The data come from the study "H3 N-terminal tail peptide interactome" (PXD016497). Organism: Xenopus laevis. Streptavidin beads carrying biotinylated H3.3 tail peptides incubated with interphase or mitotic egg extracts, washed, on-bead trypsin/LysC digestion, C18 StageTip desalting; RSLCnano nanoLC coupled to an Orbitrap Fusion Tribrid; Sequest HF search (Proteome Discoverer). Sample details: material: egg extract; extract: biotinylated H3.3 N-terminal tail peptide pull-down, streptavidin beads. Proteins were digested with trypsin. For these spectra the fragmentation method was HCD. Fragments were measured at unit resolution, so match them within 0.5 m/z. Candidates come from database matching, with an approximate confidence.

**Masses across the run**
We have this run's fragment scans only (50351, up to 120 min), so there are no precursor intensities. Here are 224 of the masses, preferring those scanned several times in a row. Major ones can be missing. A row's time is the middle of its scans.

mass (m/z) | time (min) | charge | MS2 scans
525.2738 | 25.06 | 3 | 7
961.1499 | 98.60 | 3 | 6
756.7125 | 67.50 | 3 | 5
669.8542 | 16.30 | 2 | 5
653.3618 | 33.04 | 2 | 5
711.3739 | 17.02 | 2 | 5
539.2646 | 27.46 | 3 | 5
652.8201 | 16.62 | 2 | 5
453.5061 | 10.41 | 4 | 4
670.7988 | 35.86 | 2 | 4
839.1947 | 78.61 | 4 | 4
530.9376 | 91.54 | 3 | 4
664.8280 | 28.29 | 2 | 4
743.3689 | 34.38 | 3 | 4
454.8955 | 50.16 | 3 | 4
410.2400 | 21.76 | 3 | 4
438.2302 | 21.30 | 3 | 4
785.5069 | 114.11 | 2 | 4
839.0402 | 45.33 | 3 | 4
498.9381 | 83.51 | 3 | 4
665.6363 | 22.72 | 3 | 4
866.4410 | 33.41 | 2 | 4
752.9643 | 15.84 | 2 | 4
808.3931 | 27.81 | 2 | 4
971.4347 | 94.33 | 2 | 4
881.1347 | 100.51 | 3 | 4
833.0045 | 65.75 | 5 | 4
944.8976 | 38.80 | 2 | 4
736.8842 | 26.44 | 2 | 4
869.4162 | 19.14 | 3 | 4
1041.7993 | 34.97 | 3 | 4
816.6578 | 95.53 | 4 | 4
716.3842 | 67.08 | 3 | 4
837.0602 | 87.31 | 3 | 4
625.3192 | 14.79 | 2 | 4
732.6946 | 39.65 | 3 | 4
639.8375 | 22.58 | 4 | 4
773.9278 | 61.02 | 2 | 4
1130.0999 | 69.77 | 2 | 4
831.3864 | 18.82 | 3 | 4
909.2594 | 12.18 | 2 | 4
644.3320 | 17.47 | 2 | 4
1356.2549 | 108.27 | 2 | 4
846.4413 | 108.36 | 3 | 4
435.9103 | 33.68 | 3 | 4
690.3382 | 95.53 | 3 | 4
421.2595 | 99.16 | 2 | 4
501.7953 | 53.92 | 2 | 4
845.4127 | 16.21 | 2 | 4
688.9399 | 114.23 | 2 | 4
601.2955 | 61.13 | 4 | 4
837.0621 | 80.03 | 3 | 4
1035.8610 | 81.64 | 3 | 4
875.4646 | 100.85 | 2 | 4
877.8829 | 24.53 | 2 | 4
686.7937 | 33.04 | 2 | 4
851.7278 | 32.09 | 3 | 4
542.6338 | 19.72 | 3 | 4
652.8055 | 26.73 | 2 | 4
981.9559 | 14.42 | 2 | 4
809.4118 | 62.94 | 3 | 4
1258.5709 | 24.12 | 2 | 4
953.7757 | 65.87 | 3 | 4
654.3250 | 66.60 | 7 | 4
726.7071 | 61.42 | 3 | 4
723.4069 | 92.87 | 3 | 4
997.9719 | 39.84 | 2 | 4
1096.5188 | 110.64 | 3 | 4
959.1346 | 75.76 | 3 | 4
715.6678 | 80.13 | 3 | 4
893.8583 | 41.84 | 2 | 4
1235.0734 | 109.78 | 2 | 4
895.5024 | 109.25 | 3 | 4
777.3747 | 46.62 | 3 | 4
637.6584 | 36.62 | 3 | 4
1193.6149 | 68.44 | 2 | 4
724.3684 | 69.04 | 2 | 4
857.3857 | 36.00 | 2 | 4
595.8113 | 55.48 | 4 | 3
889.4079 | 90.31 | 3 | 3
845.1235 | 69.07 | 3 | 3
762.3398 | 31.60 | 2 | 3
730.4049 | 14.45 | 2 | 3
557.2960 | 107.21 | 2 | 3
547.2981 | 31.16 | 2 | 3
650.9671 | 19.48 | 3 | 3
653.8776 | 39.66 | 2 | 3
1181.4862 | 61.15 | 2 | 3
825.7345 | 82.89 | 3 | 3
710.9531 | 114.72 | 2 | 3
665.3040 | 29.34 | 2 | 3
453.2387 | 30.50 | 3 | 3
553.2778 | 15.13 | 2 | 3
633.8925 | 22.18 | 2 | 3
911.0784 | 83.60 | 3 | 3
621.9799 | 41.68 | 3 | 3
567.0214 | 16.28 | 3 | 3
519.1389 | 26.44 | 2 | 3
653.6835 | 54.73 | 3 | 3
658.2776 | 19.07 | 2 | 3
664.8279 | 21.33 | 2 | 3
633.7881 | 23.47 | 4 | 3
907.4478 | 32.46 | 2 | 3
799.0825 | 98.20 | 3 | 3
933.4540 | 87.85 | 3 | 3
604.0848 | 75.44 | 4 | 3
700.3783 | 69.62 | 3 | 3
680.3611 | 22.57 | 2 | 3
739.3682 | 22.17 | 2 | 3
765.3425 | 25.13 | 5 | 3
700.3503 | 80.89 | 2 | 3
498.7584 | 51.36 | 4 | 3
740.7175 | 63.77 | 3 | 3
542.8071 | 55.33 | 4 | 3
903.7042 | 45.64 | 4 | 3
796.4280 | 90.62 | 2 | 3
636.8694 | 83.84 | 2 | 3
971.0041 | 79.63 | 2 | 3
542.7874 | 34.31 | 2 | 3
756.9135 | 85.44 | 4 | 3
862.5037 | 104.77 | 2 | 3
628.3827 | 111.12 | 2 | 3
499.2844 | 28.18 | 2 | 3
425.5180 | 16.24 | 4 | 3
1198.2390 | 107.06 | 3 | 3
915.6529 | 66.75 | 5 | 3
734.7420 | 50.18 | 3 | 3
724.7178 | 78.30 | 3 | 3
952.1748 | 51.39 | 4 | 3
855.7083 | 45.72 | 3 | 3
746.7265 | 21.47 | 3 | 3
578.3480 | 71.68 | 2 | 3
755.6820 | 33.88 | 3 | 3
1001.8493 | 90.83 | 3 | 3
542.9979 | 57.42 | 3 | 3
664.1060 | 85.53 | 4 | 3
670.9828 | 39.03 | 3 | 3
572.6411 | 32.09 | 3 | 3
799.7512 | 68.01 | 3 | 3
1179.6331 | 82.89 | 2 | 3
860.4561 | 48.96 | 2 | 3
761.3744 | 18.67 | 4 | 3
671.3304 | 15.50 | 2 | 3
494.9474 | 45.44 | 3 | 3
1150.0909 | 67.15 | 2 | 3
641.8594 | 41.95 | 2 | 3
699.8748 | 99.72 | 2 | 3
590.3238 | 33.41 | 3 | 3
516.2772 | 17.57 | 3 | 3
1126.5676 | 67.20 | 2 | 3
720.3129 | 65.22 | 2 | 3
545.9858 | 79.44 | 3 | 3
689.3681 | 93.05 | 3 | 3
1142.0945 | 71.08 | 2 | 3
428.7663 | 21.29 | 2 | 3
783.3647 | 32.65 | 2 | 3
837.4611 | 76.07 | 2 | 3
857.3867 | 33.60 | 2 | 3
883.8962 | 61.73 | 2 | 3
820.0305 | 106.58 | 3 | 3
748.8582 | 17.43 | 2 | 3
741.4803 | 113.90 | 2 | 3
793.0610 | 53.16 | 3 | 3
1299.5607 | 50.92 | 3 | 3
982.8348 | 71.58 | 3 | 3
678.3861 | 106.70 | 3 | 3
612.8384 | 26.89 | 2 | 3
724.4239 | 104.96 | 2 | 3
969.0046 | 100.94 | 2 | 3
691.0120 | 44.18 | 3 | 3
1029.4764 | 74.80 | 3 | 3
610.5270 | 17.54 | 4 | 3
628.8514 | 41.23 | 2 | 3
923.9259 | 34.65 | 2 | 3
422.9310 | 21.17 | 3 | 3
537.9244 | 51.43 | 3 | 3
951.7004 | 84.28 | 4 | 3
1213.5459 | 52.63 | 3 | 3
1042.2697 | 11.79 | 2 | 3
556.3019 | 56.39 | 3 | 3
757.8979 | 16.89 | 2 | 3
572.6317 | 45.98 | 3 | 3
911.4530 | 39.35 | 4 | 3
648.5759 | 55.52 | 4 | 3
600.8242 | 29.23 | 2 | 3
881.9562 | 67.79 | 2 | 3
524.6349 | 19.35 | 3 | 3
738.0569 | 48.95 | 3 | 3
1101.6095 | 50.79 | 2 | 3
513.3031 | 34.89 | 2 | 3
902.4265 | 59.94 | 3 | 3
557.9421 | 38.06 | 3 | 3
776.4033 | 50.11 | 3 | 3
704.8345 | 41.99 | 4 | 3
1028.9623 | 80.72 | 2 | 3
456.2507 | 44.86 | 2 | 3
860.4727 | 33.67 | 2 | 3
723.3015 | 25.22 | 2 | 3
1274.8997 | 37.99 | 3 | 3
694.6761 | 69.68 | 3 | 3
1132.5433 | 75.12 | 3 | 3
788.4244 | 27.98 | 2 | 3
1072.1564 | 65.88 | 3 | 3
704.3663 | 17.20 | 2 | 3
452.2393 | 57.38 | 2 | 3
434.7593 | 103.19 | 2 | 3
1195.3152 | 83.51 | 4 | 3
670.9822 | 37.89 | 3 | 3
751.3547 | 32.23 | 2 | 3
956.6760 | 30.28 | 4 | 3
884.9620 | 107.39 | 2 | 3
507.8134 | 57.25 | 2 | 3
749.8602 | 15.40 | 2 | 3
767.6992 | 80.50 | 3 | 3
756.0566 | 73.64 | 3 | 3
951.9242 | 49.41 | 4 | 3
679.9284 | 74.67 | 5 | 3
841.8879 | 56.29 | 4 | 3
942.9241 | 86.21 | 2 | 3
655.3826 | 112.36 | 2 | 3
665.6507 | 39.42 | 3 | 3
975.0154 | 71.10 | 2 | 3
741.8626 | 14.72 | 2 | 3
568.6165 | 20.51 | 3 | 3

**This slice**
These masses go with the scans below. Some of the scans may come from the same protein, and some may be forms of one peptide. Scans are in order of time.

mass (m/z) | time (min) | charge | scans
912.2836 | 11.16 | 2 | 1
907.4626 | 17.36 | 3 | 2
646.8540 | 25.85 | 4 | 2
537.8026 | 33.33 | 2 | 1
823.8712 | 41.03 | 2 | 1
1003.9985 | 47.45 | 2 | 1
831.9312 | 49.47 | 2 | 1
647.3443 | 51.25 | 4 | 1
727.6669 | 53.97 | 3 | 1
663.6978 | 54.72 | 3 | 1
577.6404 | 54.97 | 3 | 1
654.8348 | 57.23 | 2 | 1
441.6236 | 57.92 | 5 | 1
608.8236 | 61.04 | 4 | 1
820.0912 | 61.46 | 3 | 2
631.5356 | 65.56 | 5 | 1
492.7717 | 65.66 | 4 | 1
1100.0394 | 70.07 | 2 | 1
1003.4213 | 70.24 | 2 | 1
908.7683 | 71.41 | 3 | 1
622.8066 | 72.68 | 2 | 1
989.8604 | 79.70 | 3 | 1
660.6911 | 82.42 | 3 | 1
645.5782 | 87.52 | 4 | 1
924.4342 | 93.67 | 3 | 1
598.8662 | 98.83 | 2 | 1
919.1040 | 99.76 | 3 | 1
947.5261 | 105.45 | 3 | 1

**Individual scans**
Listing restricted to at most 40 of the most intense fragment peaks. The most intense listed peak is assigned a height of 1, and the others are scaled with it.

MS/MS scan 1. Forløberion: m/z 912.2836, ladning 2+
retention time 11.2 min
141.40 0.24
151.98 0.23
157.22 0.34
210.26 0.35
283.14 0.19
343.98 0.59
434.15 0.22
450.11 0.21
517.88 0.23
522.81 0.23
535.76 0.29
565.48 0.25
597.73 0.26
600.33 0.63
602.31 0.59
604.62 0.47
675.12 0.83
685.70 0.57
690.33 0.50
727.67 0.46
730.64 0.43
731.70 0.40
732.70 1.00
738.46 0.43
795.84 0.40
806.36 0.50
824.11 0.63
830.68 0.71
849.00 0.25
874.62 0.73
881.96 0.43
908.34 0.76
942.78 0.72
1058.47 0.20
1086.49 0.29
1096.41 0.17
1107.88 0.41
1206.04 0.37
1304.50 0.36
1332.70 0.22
Peak annotations: none made
Potential peptides: unknown

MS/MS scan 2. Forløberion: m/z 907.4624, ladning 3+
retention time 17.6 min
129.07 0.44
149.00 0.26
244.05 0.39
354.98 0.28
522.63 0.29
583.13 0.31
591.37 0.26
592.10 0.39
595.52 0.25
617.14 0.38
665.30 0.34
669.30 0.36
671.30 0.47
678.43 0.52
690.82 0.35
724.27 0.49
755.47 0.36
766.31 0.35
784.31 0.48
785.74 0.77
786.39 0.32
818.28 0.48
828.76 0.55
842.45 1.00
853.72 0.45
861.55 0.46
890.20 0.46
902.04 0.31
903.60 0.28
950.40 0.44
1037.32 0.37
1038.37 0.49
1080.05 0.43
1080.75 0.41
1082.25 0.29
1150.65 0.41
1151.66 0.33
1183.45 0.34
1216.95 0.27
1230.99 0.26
Peak annotations: [(244.05, "y2+"), (950.40, "y10+"), (1037.32, "y11+"), (1150.65, "y12+"), (1082.25, "y22++"), (1183.45, "b11+"), (678.43, "b13++"), (785.74, "b15++"), (842.45, "b16++"), (591.37, "b17+++"), (129.07, "y1-H2O+"), (1230.99, "b25-NH3++"), (1151.66, "y12+ iso1")]
Potential peptides:
  KEQTARDSPAVTASQLSSSSSSASIPK: 0.90

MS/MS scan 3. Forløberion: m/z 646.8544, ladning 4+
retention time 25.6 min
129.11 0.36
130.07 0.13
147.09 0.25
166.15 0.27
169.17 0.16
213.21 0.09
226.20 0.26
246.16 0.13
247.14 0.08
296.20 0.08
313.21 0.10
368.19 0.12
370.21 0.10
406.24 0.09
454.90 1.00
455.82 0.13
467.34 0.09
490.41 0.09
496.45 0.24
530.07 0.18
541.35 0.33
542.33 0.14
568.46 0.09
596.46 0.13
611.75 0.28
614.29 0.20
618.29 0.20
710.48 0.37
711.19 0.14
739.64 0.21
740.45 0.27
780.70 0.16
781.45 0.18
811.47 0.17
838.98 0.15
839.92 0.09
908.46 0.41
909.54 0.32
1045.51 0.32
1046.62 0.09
Peak annotations: [(147.09, "y1+"), (246.16, "y2+"), (541.35, "y5+"), (740.45, "y7+"), (811.47, "y8+"), (406.24, "y8++"), (908.46, "y9+"), (454.90, "y9++"), (739.64, "y15++"), (568.46, "y17+++"), (370.21, "b4+"), (467.34, "b5+"), (614.29, "b6+"), (710.48, "b13++"), (838.98, "b16++"), (129.11, "y1-H2O+"), (490.41, "b9++ or y10++"), (780.70, "b23+++ or b24-H3PO4+++"), (542.33, "y5+ iso1")]
Potential peptides:
  SGPKPFTS[Phospho]PKPTNVSAPAAKPVVVK: 0.80
  SGPKPFT[Phospho]SPKPTNVSAPAAKPVVVK: 0.10

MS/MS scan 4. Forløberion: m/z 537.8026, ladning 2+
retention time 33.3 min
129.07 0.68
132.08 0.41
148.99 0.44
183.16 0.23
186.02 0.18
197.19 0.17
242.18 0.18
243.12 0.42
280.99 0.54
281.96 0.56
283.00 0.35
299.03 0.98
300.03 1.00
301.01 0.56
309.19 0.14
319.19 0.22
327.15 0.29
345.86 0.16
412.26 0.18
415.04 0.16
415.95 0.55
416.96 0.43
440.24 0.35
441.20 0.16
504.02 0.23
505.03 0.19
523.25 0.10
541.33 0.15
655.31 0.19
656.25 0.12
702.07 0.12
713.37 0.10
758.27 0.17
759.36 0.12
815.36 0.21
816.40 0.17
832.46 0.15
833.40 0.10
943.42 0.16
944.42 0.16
Peak annotations: [(132.08, "y1+"), (327.15, "b3+"), (440.24, "b4+"), (541.33, "b5+"), (655.31, "b6+"), (758.27, "b7+"), (815.36, "b8+"), (943.42, "b9+"), (309.19, "b3-H2O+"), (523.25, "b5-H2O+"), (412.26, "a4+"), (299.03, "a3+ or y3-H2O+")]
Potential peptides:
  KVVITNCGQL: 0.99

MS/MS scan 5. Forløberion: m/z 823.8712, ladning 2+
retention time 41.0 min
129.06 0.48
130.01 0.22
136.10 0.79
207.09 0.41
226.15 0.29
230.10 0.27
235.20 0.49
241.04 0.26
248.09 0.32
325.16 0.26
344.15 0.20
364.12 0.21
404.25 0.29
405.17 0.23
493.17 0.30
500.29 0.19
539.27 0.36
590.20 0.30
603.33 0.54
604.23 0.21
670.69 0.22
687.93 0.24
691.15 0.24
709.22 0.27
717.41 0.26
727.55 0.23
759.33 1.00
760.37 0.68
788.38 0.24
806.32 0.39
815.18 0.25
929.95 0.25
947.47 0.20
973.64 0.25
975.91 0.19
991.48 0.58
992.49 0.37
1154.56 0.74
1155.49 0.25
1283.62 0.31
Peak annotations: [(248.09, "y2+"), (404.25, "y4+"), (590.20, "y5+"), (991.48, "y9+"), (1154.56, "y10+"), (1283.62, "y11+"), (235.20, "b2+"), (364.12, "b3+"), (493.17, "b4+"), (129.06, "y1-H2O+"), (230.10, "y2-H2O+"), (207.09, "a2+"), (815.18, "precursor-H2O++"), (992.49, "y9+ iso1"), (1155.49, "y10+ iso1")]
Potential peptides:
  YAEEYGNETWGVTK: 0.99

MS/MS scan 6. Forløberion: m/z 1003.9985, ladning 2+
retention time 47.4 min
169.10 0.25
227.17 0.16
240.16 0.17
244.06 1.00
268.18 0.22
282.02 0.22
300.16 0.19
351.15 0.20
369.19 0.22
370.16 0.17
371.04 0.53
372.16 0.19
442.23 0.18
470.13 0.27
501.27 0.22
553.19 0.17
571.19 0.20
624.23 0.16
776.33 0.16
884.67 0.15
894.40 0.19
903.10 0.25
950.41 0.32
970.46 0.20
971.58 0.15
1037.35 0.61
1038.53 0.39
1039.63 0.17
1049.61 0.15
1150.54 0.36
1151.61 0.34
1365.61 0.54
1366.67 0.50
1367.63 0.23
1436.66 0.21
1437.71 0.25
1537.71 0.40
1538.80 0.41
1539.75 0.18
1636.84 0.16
Relative to scan 2, this peptide measures about 713.38 Da lighter. Recurring here: that scan's y2+, y10+, y11+ and y12+. Moved by the same mass: scan 2's b11+ to 470.13 (b5+ here).
Peak annotations: [(244.06, "y2+"), (776.33, "y8+"), (950.41, "y10+"), (1037.35, "y11+"), (1150.54, "y12+"), (1365.61, "y14+"), (1436.66, "y15+"), (1537.71, "y16+"), (1636.84, "y17+"), (903.10, "y19++"), (300.16, "b3+"), (371.04, "b4+"), (470.13, "b5+"), (571.19, "b6+"), (970.46, "b10+"), (227.17, "y2-NH3+"), (282.02, "b3-H2O+"), (553.19, "b6-H2O+"), (624.23, "b7-H2O+"), (442.23, "a5+"), (971.58, "b10+ iso1"), (1038.53, "y11+ iso1"), (1366.67, "y14+ iso1"), (1538.80, "y16+ iso1")]
Potential peptides:
  DSPAVTASQLSSSSSSASIPK: 0.99

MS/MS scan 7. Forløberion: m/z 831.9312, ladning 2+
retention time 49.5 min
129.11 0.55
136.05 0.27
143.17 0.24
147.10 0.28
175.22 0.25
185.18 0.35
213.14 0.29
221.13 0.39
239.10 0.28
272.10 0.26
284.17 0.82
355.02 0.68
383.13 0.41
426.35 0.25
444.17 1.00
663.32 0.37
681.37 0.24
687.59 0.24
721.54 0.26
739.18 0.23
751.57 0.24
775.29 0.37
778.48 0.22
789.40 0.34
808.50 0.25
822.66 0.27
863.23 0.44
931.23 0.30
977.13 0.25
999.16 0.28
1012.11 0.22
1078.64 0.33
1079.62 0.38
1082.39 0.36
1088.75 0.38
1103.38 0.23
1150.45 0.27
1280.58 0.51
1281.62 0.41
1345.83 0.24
Peak annotations: [(147.10, "y1+"), (444.17, "y4+"), (863.23, "y7+"), (1078.64, "y9+"), (1280.58, "y11+"), (284.17, "b3+"), (383.13, "b4+"), (129.11, "y1-H2O+"), (426.35, "y4-H2O+"), (681.37, "y12-H2O++"), (143.17, "a2+"), (822.66, "precursor-H2O++"), (136.05, "imm(Y)"), (1281.62, "y11+ iso1")]
Potential peptides:
  GILVMASQYQQPAEK: 0.90

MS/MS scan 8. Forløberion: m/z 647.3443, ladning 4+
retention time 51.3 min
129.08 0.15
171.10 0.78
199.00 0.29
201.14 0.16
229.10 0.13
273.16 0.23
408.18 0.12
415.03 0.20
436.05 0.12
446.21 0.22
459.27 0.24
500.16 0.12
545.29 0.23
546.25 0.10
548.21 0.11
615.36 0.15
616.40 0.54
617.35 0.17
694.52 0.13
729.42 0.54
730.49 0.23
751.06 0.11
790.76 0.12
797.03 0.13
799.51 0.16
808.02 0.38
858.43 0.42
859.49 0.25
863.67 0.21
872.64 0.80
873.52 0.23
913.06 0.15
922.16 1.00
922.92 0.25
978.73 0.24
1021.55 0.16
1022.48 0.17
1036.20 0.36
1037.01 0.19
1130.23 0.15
Peak annotations: [(459.27, "y4+"), (694.52, "y13++"), (751.06, "y14++"), (808.02, "y15++"), (872.64, "y16++"), (922.16, "y17++"), (615.36, "y17+++"), (978.73, "y18++"), (1036.20, "y19++"), (1130.23, "y21++"), (797.03, "y22+++"), (199.00, "b2+"), (129.08, "y1-H2O+"), (913.06, "y17-H2O++"), (171.10, "a2+")]
Potential peptides:
  VVEGMDIVENLDRLGSQSGKPSKK: 0.90

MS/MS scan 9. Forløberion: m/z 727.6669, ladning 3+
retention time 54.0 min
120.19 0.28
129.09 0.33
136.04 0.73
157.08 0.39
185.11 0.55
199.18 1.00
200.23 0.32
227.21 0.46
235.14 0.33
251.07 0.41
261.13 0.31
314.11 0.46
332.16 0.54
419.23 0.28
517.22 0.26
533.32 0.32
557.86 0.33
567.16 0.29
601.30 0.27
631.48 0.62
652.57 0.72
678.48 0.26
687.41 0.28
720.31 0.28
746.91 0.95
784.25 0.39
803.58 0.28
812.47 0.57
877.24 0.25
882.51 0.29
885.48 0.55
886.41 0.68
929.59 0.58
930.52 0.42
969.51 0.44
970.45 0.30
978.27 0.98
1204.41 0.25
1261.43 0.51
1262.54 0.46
Peak annotations: [(261.13, "y3+"), (419.23, "y5+"), (533.32, "y6+"), (784.25, "y8+"), (885.48, "y9+"), (517.22, "y10++"), (1204.41, "y12+"), (1261.43, "y13+"), (631.48, "y13++"), (746.91, "y15++"), (812.47, "y16++"), (929.59, "y18++"), (978.27, "y19++"), (652.57, "y19+++"), (227.21, "b2+"), (129.09, "y1-H2O+"), (803.58, "y16-H2O++"), (199.18, "a2+"), (877.24, "y17-H2O++ or y17-NH3++"), (120.19, "imm(F)"), (1262.54, "y13+ iso1")]
Potential peptides:
  IIPSFMCQGGDFTNHNGTGGK: 0.99

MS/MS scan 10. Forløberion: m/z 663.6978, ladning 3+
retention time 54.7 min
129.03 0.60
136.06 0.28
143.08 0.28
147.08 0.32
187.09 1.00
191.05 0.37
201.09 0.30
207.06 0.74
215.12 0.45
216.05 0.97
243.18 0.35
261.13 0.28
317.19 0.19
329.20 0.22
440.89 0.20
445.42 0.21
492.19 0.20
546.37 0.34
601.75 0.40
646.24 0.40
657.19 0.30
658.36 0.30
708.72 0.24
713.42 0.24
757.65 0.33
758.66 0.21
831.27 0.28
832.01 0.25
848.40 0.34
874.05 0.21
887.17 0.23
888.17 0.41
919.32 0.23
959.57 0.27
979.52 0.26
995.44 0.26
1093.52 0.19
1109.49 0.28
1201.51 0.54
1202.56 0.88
Peak annotations: [(147.08, "y1+"), (317.19, "y3+"), (445.42, "y4+"), (546.37, "y5+"), (959.57, "y9+"), (1201.51, "y11+"), (601.75, "y11++"), (757.65, "y14++"), (831.27, "y15++"), (216.05, "b2+"), (329.20, "b3+"), (129.03, "y1-H2O+"), (243.18, "y2-NH3+")]
Potential peptides:
  SQLFAQLNQGENITKGLK: 0.99

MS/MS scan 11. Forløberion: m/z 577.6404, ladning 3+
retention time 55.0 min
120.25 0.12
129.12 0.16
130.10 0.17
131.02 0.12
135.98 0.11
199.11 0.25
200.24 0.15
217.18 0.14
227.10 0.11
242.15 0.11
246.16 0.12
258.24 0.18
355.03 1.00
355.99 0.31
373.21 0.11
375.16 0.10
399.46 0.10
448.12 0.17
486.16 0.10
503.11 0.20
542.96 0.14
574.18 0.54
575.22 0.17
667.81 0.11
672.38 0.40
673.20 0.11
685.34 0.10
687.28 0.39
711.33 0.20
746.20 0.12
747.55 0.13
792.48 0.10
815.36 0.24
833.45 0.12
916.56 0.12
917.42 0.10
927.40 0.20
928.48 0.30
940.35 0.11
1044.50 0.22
Peak annotations: [(246.16, "y2+"), (375.16, "y3+"), (503.11, "y4+"), (574.18, "y5+"), (687.28, "y6+"), (815.36, "y7+"), (258.24, "b2+"), (672.38, "b6+"), (916.56, "b8+"), (1044.50, "b9+"), (486.16, "y4-NH3+"), (575.22, "y5+ iso1"), (673.20, "b6+ iso1")]
Potential peptides:
  KEVISDPFQLAQEAR: 0.99

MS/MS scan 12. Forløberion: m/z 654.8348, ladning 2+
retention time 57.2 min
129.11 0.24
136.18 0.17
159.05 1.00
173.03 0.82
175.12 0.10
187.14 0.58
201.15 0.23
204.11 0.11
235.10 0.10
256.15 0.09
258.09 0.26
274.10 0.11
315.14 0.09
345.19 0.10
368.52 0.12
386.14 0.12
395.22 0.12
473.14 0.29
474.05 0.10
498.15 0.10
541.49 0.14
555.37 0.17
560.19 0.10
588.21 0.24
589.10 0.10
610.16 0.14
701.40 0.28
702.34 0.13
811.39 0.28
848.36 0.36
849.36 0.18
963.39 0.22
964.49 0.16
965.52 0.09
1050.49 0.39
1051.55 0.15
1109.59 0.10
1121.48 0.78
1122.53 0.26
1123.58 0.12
Peak annotations: [(175.12, "y1+"), (473.14, "y4+"), (588.21, "y5+"), (701.40, "y6+"), (848.36, "y7+"), (1050.49, "y9+"), (1121.48, "y10+"), (187.14, "b2+"), (258.09, "b3+"), (159.05, "a2+"), (345.19, "y3+ or b4+"), (963.39, "y8+ or b9+"), (474.05, "y4+ iso1"), (589.10, "y5+ iso1"), (702.34, "y6+ iso1"), (849.36, "y7+ iso1"), (1051.55, "y9+ iso1"), (1122.53, "y10+ iso1")]
Potential peptides:
  SVASDFIDQGIR as its M+1 isotope: 0.99

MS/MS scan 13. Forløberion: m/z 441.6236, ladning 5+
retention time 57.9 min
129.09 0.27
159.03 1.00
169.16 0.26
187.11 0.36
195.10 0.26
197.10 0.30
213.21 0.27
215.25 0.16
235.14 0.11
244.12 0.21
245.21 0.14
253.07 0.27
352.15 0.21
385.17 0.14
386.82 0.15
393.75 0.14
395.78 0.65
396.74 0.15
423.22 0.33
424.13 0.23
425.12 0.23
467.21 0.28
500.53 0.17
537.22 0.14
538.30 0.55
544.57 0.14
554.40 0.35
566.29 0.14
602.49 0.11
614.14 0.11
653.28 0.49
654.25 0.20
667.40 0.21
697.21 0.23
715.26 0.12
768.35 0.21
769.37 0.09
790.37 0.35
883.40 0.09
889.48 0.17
Peak annotations: [(425.12, "y3+"), (213.21, "y3++"), (538.30, "y4+"), (790.37, "y6+"), (395.78, "y6++"), (889.48, "y7+"), (537.22, "y9++"), (187.11, "b2+"), (566.29, "b10++"), (169.16, "b2-H2O+"), (883.40, "b8-H2O+"), (159.03, "a2+"), (653.28, "b6+ or y5+")]
Potential peptides:
  SVDVHDFTVMSPVHDIHIR: 0.90

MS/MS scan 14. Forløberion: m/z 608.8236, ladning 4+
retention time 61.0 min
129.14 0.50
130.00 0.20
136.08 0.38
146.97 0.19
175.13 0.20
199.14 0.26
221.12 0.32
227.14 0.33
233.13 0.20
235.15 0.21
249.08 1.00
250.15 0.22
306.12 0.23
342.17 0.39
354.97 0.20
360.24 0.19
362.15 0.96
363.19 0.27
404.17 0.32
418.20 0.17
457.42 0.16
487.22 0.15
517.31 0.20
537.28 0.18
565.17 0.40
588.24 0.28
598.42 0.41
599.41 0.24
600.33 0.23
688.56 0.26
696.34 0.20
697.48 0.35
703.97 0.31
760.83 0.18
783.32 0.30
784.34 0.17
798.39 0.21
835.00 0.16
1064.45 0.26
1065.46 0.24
Peak annotations: [(146.97, "y1+"), (487.22, "y4+"), (703.97, "y12++"), (760.83, "y13++"), (418.20, "b4+"), (565.17, "b5+"), (697.48, "b12++"), (688.56, "b12-H2O++"), (537.28, "a5+"), (129.14, "a1+ or y1-H2O+")]
Potential peptides:
  RGFGFVTFNDHDPVDKIVLQK: 0.90

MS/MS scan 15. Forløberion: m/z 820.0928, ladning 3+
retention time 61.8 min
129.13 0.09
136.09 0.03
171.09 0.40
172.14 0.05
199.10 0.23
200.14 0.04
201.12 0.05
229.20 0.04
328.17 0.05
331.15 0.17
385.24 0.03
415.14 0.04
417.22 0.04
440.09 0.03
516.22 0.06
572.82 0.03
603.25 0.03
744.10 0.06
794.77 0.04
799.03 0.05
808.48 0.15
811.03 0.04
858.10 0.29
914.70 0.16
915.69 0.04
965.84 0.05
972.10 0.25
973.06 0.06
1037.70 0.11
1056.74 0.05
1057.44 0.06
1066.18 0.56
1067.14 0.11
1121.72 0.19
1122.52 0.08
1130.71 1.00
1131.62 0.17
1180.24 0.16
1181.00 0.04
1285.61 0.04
Relative to scan 8, this peptide measures about 128.09 Da lighter. Recurring here: that scan's b2+. Shifted by that mass, divided by the ion's charge: scan 8's y4+ to 331.15 (y3+ here), y15++ to 744.10 (y14++ here), y16++ to 808.48 (y15++ here), y17++ to 858.10 (y16++ here), y18++ to 914.70 (y17++ here).
Peak annotations: [(331.15, "y3+"), (572.82, "y11++"), (744.10, "y14++"), (808.48, "y15++"), (858.10, "y16++"), (914.70, "y17++"), (1037.70, "y19++"), (1066.18, "y20++"), (1130.71, "y21++"), (1180.24, "y22++"), (199.10, "b2+"), (328.17, "b3+"), (385.24, "b4+"), (129.13, "y1-H2O+"), (1121.72, "y21-H2O++"), (171.09, "a2+"), (972.10, "y18++ or b18++")]
Potential peptides:
  VVEGMDIVENLDRLGSQSGKPSK: 0.99

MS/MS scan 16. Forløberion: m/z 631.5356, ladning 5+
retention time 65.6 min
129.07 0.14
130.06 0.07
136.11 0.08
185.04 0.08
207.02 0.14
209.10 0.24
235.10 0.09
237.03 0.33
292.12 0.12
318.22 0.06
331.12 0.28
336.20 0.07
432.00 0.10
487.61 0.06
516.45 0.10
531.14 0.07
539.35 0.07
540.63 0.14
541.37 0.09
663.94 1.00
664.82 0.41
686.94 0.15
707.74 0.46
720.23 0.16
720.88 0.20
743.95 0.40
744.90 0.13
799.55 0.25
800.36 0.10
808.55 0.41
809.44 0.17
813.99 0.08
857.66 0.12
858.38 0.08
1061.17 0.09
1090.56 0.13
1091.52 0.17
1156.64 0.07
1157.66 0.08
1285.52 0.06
Against scan 15, this peptide measures about 695.39 Da heavier. The peaks in common include that scan's y3+, y14++ and y15++.
Peak annotations: [(331.12, "y3+"), (516.45, "y5+"), (686.94, "y13++"), (743.95, "y14++"), (808.55, "y15++"), (539.35, "y15+++"), (237.03, "b2+"), (336.20, "b3+"), (663.94, "b12++"), (720.23, "b13++"), (129.07, "y1-H2O+"), (799.55, "y15-H2O++"), (318.22, "b3-H2O+"), (209.10, "a2+"), (540.63, "b10++ or b5+")]
Potential peptides:
  HVVFGRVVEGMDIVENLDRLGSQSGKPSK: 0.90

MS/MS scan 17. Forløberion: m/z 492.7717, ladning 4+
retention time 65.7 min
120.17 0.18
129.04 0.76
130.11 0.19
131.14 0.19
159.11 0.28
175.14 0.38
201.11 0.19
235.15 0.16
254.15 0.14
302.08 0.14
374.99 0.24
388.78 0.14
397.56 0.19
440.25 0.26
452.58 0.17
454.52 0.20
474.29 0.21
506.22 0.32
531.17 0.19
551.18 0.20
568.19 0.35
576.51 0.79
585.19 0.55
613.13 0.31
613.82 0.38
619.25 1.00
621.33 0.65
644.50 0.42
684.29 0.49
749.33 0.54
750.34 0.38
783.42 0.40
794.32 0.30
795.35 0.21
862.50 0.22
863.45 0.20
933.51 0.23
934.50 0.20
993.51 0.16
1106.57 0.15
Peak annotations: [(175.14, "y1+"), (506.22, "y4+"), (254.15, "y4++"), (621.33, "y5+"), (749.33, "y6+"), (862.50, "y7+"), (933.51, "y8+"), (531.17, "y9++"), (397.56, "y10+++"), (644.50, "y11++"), (576.51, "y15+++"), (619.25, "y16+++"), (235.15, "b4++"), (454.52, "b8++"), (1106.57, "b10+"), (120.17, "imm(F)")]
Potential peptides:
  IQARPDPEQALKDFLAR: 0.99

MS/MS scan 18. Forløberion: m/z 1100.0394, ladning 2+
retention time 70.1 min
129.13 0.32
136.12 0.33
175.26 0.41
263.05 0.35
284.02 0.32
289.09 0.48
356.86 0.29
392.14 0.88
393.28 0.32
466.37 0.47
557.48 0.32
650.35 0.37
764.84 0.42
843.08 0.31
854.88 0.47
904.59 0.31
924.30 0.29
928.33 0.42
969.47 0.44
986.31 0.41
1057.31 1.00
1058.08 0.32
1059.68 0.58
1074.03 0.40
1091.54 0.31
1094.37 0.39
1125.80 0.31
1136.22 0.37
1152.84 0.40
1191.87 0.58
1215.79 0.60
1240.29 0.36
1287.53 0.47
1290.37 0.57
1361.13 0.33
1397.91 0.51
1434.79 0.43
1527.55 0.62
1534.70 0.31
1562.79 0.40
Peak annotations: [(175.26, "y1+"), (289.09, "y2+"), (1059.68, "y9+"), (854.88, "y14++"), (904.59, "y15++"), (263.05, "b2+"), (392.14, "b3+"), (1397.91, "b11+"), (843.08, "b14++"), (393.28, "b3+ iso1")]
Potential peptides:
  YVEVFEMNQKEAESLLNR: 0.90

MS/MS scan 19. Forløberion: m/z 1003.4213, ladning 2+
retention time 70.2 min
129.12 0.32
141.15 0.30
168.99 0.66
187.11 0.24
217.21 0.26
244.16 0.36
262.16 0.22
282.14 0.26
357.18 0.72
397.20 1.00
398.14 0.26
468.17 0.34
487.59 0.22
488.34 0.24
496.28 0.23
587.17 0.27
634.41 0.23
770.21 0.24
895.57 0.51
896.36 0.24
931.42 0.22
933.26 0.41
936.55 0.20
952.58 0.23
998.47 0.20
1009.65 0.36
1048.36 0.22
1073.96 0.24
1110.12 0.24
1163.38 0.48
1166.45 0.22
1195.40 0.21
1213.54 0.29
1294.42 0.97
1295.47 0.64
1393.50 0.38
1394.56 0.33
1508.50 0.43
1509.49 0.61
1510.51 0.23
Peak annotations: [(262.16, "y2+"), (770.21, "y6+"), (933.26, "y7+"), (1048.36, "y8+"), (1163.38, "y9+"), (1294.42, "y10+"), (1393.50, "y11+"), (1508.50, "y12+"), (895.57, "y15++"), (217.21, "b2+"), (1295.47, "y10+ iso1"), (1394.56, "y11+ iso1")]
Potential peptides:
  SEPALDVMDDYSEYESR: 0.99

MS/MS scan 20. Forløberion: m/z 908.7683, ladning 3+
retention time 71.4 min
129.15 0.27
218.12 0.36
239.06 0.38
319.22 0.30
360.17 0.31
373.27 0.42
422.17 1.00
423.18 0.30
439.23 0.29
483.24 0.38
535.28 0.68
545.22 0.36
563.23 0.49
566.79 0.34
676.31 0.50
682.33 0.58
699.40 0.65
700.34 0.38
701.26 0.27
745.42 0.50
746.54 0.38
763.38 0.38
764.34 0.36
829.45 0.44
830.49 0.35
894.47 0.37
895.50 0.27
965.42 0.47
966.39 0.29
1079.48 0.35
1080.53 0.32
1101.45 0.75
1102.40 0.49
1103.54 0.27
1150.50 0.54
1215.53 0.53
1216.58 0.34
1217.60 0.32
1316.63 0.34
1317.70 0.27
Peak annotations: [(218.12, "y2+"), (319.22, "y3+"), (422.17, "y4+"), (535.28, "y5+"), (682.33, "y6+"), (829.45, "y7+"), (1101.45, "y10+"), (1215.53, "y11+"), (1316.63, "y12+"), (239.06, "b2+"), (563.23, "b6+"), (676.31, "b7+"), (763.38, "b8+"), (894.47, "b9+"), (965.42, "b10+"), (483.24, "b10++"), (1079.48, "b11+"), (1150.50, "b12+"), (129.15, "y1-H2O+"), (545.22, "b6-H2O+"), (423.18, "y4+ iso1"), (895.50, "b9+ iso1"), (966.39, "b10+ iso1"), (1102.40, "y10+ iso1"), (1216.58, "y11+ iso1"), (1317.70, "y12+ iso1")]
Potential peptides:
  HTGPGILSMANAGSNTNGSQFFICTAK: 0.99

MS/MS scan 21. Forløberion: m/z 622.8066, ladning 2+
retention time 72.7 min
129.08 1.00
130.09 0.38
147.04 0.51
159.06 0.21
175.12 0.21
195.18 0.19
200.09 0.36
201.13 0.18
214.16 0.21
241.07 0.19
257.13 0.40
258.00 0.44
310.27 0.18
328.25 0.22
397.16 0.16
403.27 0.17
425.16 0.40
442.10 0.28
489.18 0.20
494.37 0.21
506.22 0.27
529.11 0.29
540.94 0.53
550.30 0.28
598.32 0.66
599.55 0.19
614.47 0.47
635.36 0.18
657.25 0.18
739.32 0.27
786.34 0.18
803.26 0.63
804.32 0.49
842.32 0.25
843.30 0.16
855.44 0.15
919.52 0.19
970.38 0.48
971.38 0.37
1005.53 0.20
Peak annotations: [(147.04, "y1+"), (403.27, "y3+"), (506.22, "y4+"), (635.36, "y5+"), (803.26, "y7+"), (200.09, "b2+"), (328.25, "b3+"), (442.10, "b4+"), (739.32, "b7+"), (842.32, "b8+"), (970.38, "b9+"), (129.08, "y1-H2O+"), (257.13, "y2-H2O+"), (489.18, "y4-NH3+"), (786.34, "y7-NH3+"), (310.27, "b3-H2O+"), (425.16, "b4-NH3+"), (843.30, "b8+ iso1"), (971.38, "b9+ iso1")]
Potential peptides:
  KAQNPAECKQQ: 0.99

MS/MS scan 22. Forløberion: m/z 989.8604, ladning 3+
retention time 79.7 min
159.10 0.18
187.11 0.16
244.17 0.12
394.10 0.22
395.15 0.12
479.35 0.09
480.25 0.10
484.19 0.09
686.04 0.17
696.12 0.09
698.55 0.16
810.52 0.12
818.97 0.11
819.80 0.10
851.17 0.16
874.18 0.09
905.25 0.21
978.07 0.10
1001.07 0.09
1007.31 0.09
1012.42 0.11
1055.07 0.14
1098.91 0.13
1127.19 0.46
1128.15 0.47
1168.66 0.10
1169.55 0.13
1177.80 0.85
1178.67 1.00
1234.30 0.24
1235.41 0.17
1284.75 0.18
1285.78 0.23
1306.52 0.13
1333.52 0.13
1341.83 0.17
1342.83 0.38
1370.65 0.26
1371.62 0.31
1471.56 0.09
Peak annotations: [(1012.42, "y8+"), (818.97, "y14++"), (905.25, "y16++"), (1055.07, "y19++"), (1098.91, "y20++"), (1127.19, "y21++"), (1234.30, "y23++"), (1284.75, "y24++"), (1341.83, "y25++"), (187.11, "b2+"), (1128.15, "b23++"), (484.19, "b5-NH3+"), (698.55, "y12++ or b7-NH3+"), (1168.66, "b24-H2O++ or y22-H2O++"), (1177.80, "y22++ or b24++"), (159.10, "imm(W)")]
Potential peptides:
  SVVNTITGSSNVGDQLPTGQLSVVPWRR: 0.90

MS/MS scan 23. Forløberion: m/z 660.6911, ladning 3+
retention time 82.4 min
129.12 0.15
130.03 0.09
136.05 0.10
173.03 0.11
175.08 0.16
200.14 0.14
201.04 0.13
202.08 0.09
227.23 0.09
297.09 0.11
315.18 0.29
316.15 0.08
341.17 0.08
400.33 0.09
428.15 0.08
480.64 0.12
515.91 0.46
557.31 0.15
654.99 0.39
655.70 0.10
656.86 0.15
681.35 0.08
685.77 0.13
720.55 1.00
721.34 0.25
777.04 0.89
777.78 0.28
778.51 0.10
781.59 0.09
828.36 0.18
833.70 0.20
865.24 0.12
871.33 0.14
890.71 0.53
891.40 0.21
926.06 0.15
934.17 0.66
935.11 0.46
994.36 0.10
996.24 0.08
Peak annotations: [(175.08, "y1+"), (557.31, "y4+"), (515.91, "y9++"), (720.55, "y12++"), (777.04, "y13++"), (833.70, "y14++"), (890.71, "y15++"), (934.17, "y16++"), (315.18, "b3+"), (428.15, "b4+"), (297.09, "b3-H2O+"), (173.03, "a2+"), (480.64, "y8++ or y12+++"), (136.05, "imm(Y)")]
Potential peptides:
  ISNLLMYDAVTSDILRR: 0.99

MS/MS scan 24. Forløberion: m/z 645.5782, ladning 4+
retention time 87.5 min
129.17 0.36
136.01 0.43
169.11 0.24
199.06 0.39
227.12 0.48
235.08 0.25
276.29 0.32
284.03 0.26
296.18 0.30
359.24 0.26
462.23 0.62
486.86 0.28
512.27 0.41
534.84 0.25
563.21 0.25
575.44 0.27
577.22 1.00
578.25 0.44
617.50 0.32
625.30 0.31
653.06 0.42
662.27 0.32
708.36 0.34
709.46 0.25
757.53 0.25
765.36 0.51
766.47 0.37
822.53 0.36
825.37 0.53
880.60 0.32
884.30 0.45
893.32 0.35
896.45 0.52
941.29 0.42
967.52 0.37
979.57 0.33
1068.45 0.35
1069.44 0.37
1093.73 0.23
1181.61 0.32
Peak annotations: [(276.29, "y2+"), (462.23, "y4+"), (577.22, "y5+"), (708.36, "y6+"), (884.30, "y15++"), (896.45, "b8-H2O+"), (822.53, "b14++ or y21+++"), (578.25, "y5+ iso1")]
Potential peptides:
  NNTQELLTQLHHTIDLMDSVTR: 0.90

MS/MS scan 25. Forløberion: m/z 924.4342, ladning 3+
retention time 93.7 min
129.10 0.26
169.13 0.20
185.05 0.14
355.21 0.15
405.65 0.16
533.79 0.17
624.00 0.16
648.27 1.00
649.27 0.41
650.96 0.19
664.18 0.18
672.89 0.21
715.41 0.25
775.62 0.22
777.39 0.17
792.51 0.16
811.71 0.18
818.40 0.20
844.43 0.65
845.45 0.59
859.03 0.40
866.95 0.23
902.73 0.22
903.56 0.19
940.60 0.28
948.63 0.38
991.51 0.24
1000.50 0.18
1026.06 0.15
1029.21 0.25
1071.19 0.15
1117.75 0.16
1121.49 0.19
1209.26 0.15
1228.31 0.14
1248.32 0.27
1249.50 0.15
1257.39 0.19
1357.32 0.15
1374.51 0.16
Peak annotations: [(648.27, "y5+"), (844.43, "y7+"), (991.51, "y8+"), (948.63, "y17++"), (664.18, "b6+"), (129.10, "y1-H2O+"), (777.39, "b7+ or y13++"), (649.27, "y5+ iso1")]
Potential peptides:
  SSEM[Oxidation]NVLVPTSGGDFNEFPVPEQFK: 0.90

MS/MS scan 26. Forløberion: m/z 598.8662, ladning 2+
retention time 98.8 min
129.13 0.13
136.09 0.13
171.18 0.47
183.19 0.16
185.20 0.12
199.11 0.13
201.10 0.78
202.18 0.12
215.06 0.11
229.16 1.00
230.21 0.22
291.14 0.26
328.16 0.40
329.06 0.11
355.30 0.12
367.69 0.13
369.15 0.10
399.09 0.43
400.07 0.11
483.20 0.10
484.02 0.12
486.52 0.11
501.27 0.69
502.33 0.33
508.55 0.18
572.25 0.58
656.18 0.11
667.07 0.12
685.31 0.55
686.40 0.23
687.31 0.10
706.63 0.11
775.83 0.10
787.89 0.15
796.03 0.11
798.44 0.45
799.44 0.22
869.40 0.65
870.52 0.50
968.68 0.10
Peak annotations: [(291.14, "y3+"), (501.27, "y5+"), (572.25, "y6+"), (685.31, "y7+"), (798.44, "y8+"), (869.40, "y9+"), (968.68, "y10+"), (229.16, "b2+"), (328.16, "b3+"), (399.09, "b4+"), (129.13, "y1-H2O+"), (483.20, "y5-H2O+"), (201.10, "a2+"), (400.07, "b4+ iso1"), (686.40, "y7+ iso1"), (799.44, "y8+ iso1")]
Potential peptides:
  DLVAILAPLSGK: 0.99

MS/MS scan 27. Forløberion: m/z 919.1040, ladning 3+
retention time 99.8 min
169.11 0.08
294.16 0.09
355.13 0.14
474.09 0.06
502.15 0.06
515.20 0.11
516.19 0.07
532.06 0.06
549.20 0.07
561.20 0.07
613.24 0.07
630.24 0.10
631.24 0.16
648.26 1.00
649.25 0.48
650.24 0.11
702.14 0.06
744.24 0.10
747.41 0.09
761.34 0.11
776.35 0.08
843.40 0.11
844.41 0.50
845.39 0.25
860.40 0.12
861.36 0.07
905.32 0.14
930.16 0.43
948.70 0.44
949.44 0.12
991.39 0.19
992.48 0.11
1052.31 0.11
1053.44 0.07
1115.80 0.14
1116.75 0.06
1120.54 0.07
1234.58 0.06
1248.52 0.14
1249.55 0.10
Relative to scan 25, this peptide measures about 15.99 Da lighter. Shared peaks include scan 25's y7+, y8+ and y17++.
Peak annotations: [(294.16, "y2+"), (747.41, "y6+"), (844.41, "y7+"), (991.39, "y8+"), (1120.54, "y9+"), (1234.58, "y10+"), (948.70, "y17++"), (549.20, "b5+"), (761.34, "b7+"), (860.40, "b8+"), (532.06, "b5-NH3+"), (744.24, "b7-NH3+"), (843.40, "b8-NH3+"), (630.24, "b6-H2O+ or b13++"), (631.24, "b6-NH3+ or y5-NH3+"), (648.26, "b6+ or y5+"), (845.39, "y7+ iso1"), (861.36, "b8+ iso1"), (992.48, "y8+ iso1")]
Potential peptides:
  SSEMNVLVPTSGGDFNEFPVPEQFK: 0.90

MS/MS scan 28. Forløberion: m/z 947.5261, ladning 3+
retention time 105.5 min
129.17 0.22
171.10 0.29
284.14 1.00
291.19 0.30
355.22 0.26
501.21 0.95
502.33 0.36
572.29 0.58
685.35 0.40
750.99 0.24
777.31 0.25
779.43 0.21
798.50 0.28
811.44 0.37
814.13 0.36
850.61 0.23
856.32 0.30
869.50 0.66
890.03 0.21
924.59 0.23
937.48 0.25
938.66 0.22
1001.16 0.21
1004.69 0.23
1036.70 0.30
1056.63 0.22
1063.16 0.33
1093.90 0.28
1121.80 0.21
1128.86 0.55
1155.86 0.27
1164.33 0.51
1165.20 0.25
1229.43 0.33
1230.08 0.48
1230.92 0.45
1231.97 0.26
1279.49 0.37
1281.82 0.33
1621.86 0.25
Compared with scan 26, the neutral mass is about 1643.84 Da heavier. Recurring here: scan 26's y3+, y5+, y6+, y7+, y8+ and y9+.
Peak annotations: [(291.19, "y3+"), (501.21, "y5+"), (572.29, "y6+"), (685.35, "y7+"), (798.50, "y8+"), (869.50, "y9+"), (1621.86, "y16+"), (811.44, "y16++"), (1128.86, "y21++"), (1164.33, "y22++"), (1230.08, "y23++"), (1279.49, "y24++"), (171.10, "b2+"), (284.14, "b3+"), (355.22, "a4+"), (502.33, "y5+ iso1")]
Potential peptides:
  GILVMASQYQQPAEKDLVAILAPLSGK: 0.90

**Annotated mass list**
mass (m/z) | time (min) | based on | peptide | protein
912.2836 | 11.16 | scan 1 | not assigned | -
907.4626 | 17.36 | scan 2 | KEQTARDSPAVTASQLSSSSSSASIPK | prim2.S
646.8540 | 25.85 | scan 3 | SGPKPFTS[Phospho]PKPTNVSAPAAKPVVVK (site uncertain) | cap1.L
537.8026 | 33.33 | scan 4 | KVVITNCGQL | ppia.S
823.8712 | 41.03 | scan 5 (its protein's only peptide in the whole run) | YAEEYGNETWGVTK | calr.L (rests on one peptide)
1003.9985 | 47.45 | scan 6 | DSPAVTASQLSSSSSSASIPK | prim2.S
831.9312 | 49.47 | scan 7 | GILVMASQYQQPAEK | a variant or close relative of cap1.L
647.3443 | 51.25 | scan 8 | VVEGMDIVENLDRLGSQSGKPSKK | ppia.S
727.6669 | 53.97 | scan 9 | IIPSFMCQGGDFTNHNGTGGK | ppia.S
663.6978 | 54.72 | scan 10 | SQLFAQLNQGENITKGLK | cap1.L
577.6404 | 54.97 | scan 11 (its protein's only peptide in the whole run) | KEVISDPFQLAQEAR | Arsenite methyltransferase (A0AA97PYG4) (rests on one peptide)
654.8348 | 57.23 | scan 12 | SVASDFIDQGIR as its M+1 isotope | bdh2
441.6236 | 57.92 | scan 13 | SVDVHDFTVMSPVHDIHIR | grsf1.L
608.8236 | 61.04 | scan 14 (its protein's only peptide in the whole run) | RGFGFVTFNDHDPVDKIVLQK | Heterogeneous nuclear ribonucleoprotein A2 homolog 2 (P51990) (rests on one peptide)
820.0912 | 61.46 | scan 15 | VVEGMDIVENLDRLGSQSGKPSK | ppia.S
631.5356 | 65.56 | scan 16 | HVVFGRVVEGMDIVENLDRLGSQSGKPSK | ppia.S
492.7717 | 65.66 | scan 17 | IQARPDPEQALKDFLAR | bdh2
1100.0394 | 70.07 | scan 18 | YVEVFEMNQKEAESLLNR | grsf1.L
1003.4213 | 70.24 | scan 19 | SEPALDVMDDYSEYESR | a variant or close relative of MGC68999 protein (Q7T0T8)
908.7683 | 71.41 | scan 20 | HTGPGILSMANAGSNTNGSQFFICTAK | ppia.S
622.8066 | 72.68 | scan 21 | KAQNPAECKQQ | nap1l1-b
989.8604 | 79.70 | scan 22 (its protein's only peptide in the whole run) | SVVNTITGSSNVGDQLPTGQLSVVPWRR | ap3m2.S (rests on one peptide)
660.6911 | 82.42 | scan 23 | ISNLLMYDAVTSDILRR | eif2b5.S
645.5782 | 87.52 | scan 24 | NNTQELLTQLHHTIDLMDSVTR | plin3.S
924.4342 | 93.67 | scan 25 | SSEM[Oxidation]NVLVPTSGGDFNEFPVPEQFK | cap1.L
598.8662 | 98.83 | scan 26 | DLVAILAPLSGK | a variant or close relative of cap1.L
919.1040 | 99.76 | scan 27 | SSEMNVLVPTSGGDFNEFPVPEQFK | cap1.L
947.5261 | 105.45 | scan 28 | GILVMASQYQQPAEKDLVAILAPLSGK | a variant or close relative of cap1.L

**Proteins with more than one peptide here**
- Scans 2 and 6: 2 peptides of DNA primase large subunit (prim2.S, A0A1L8G3G3). These scans cover residues 469-495 of its 513 residues.
- Scans 3, 7, 10, 25, 26, 27 and 28: 6 peptides of Adenylyl cyclase-associated protein 1 (cap1.L, Q6DE60) or of its close relatives.
- Scans 4, 8, 9, 15, 16 and 20: 6 peptides of Peptidyl-prolyl cis-trans isomerase (ppia.S, Q8AVP8). These scans cover residues 56-76, 92-118 and 126-164 of its 164 residues.
- Scans 12 and 17: 2 peptides of Dehydrogenase/reductase SDR family member 6 (bdh2, Q3KPT7). These scans cover residues 160-171 and 189-205 of its 245 residues.
- Scans 13 and 18: 2 peptides of G-rich sequence factor 1 isoform X1 (grsf1.L, A0A8J1LUL8). These scans cover residues 221-238 and 403-421 of its 496 residues.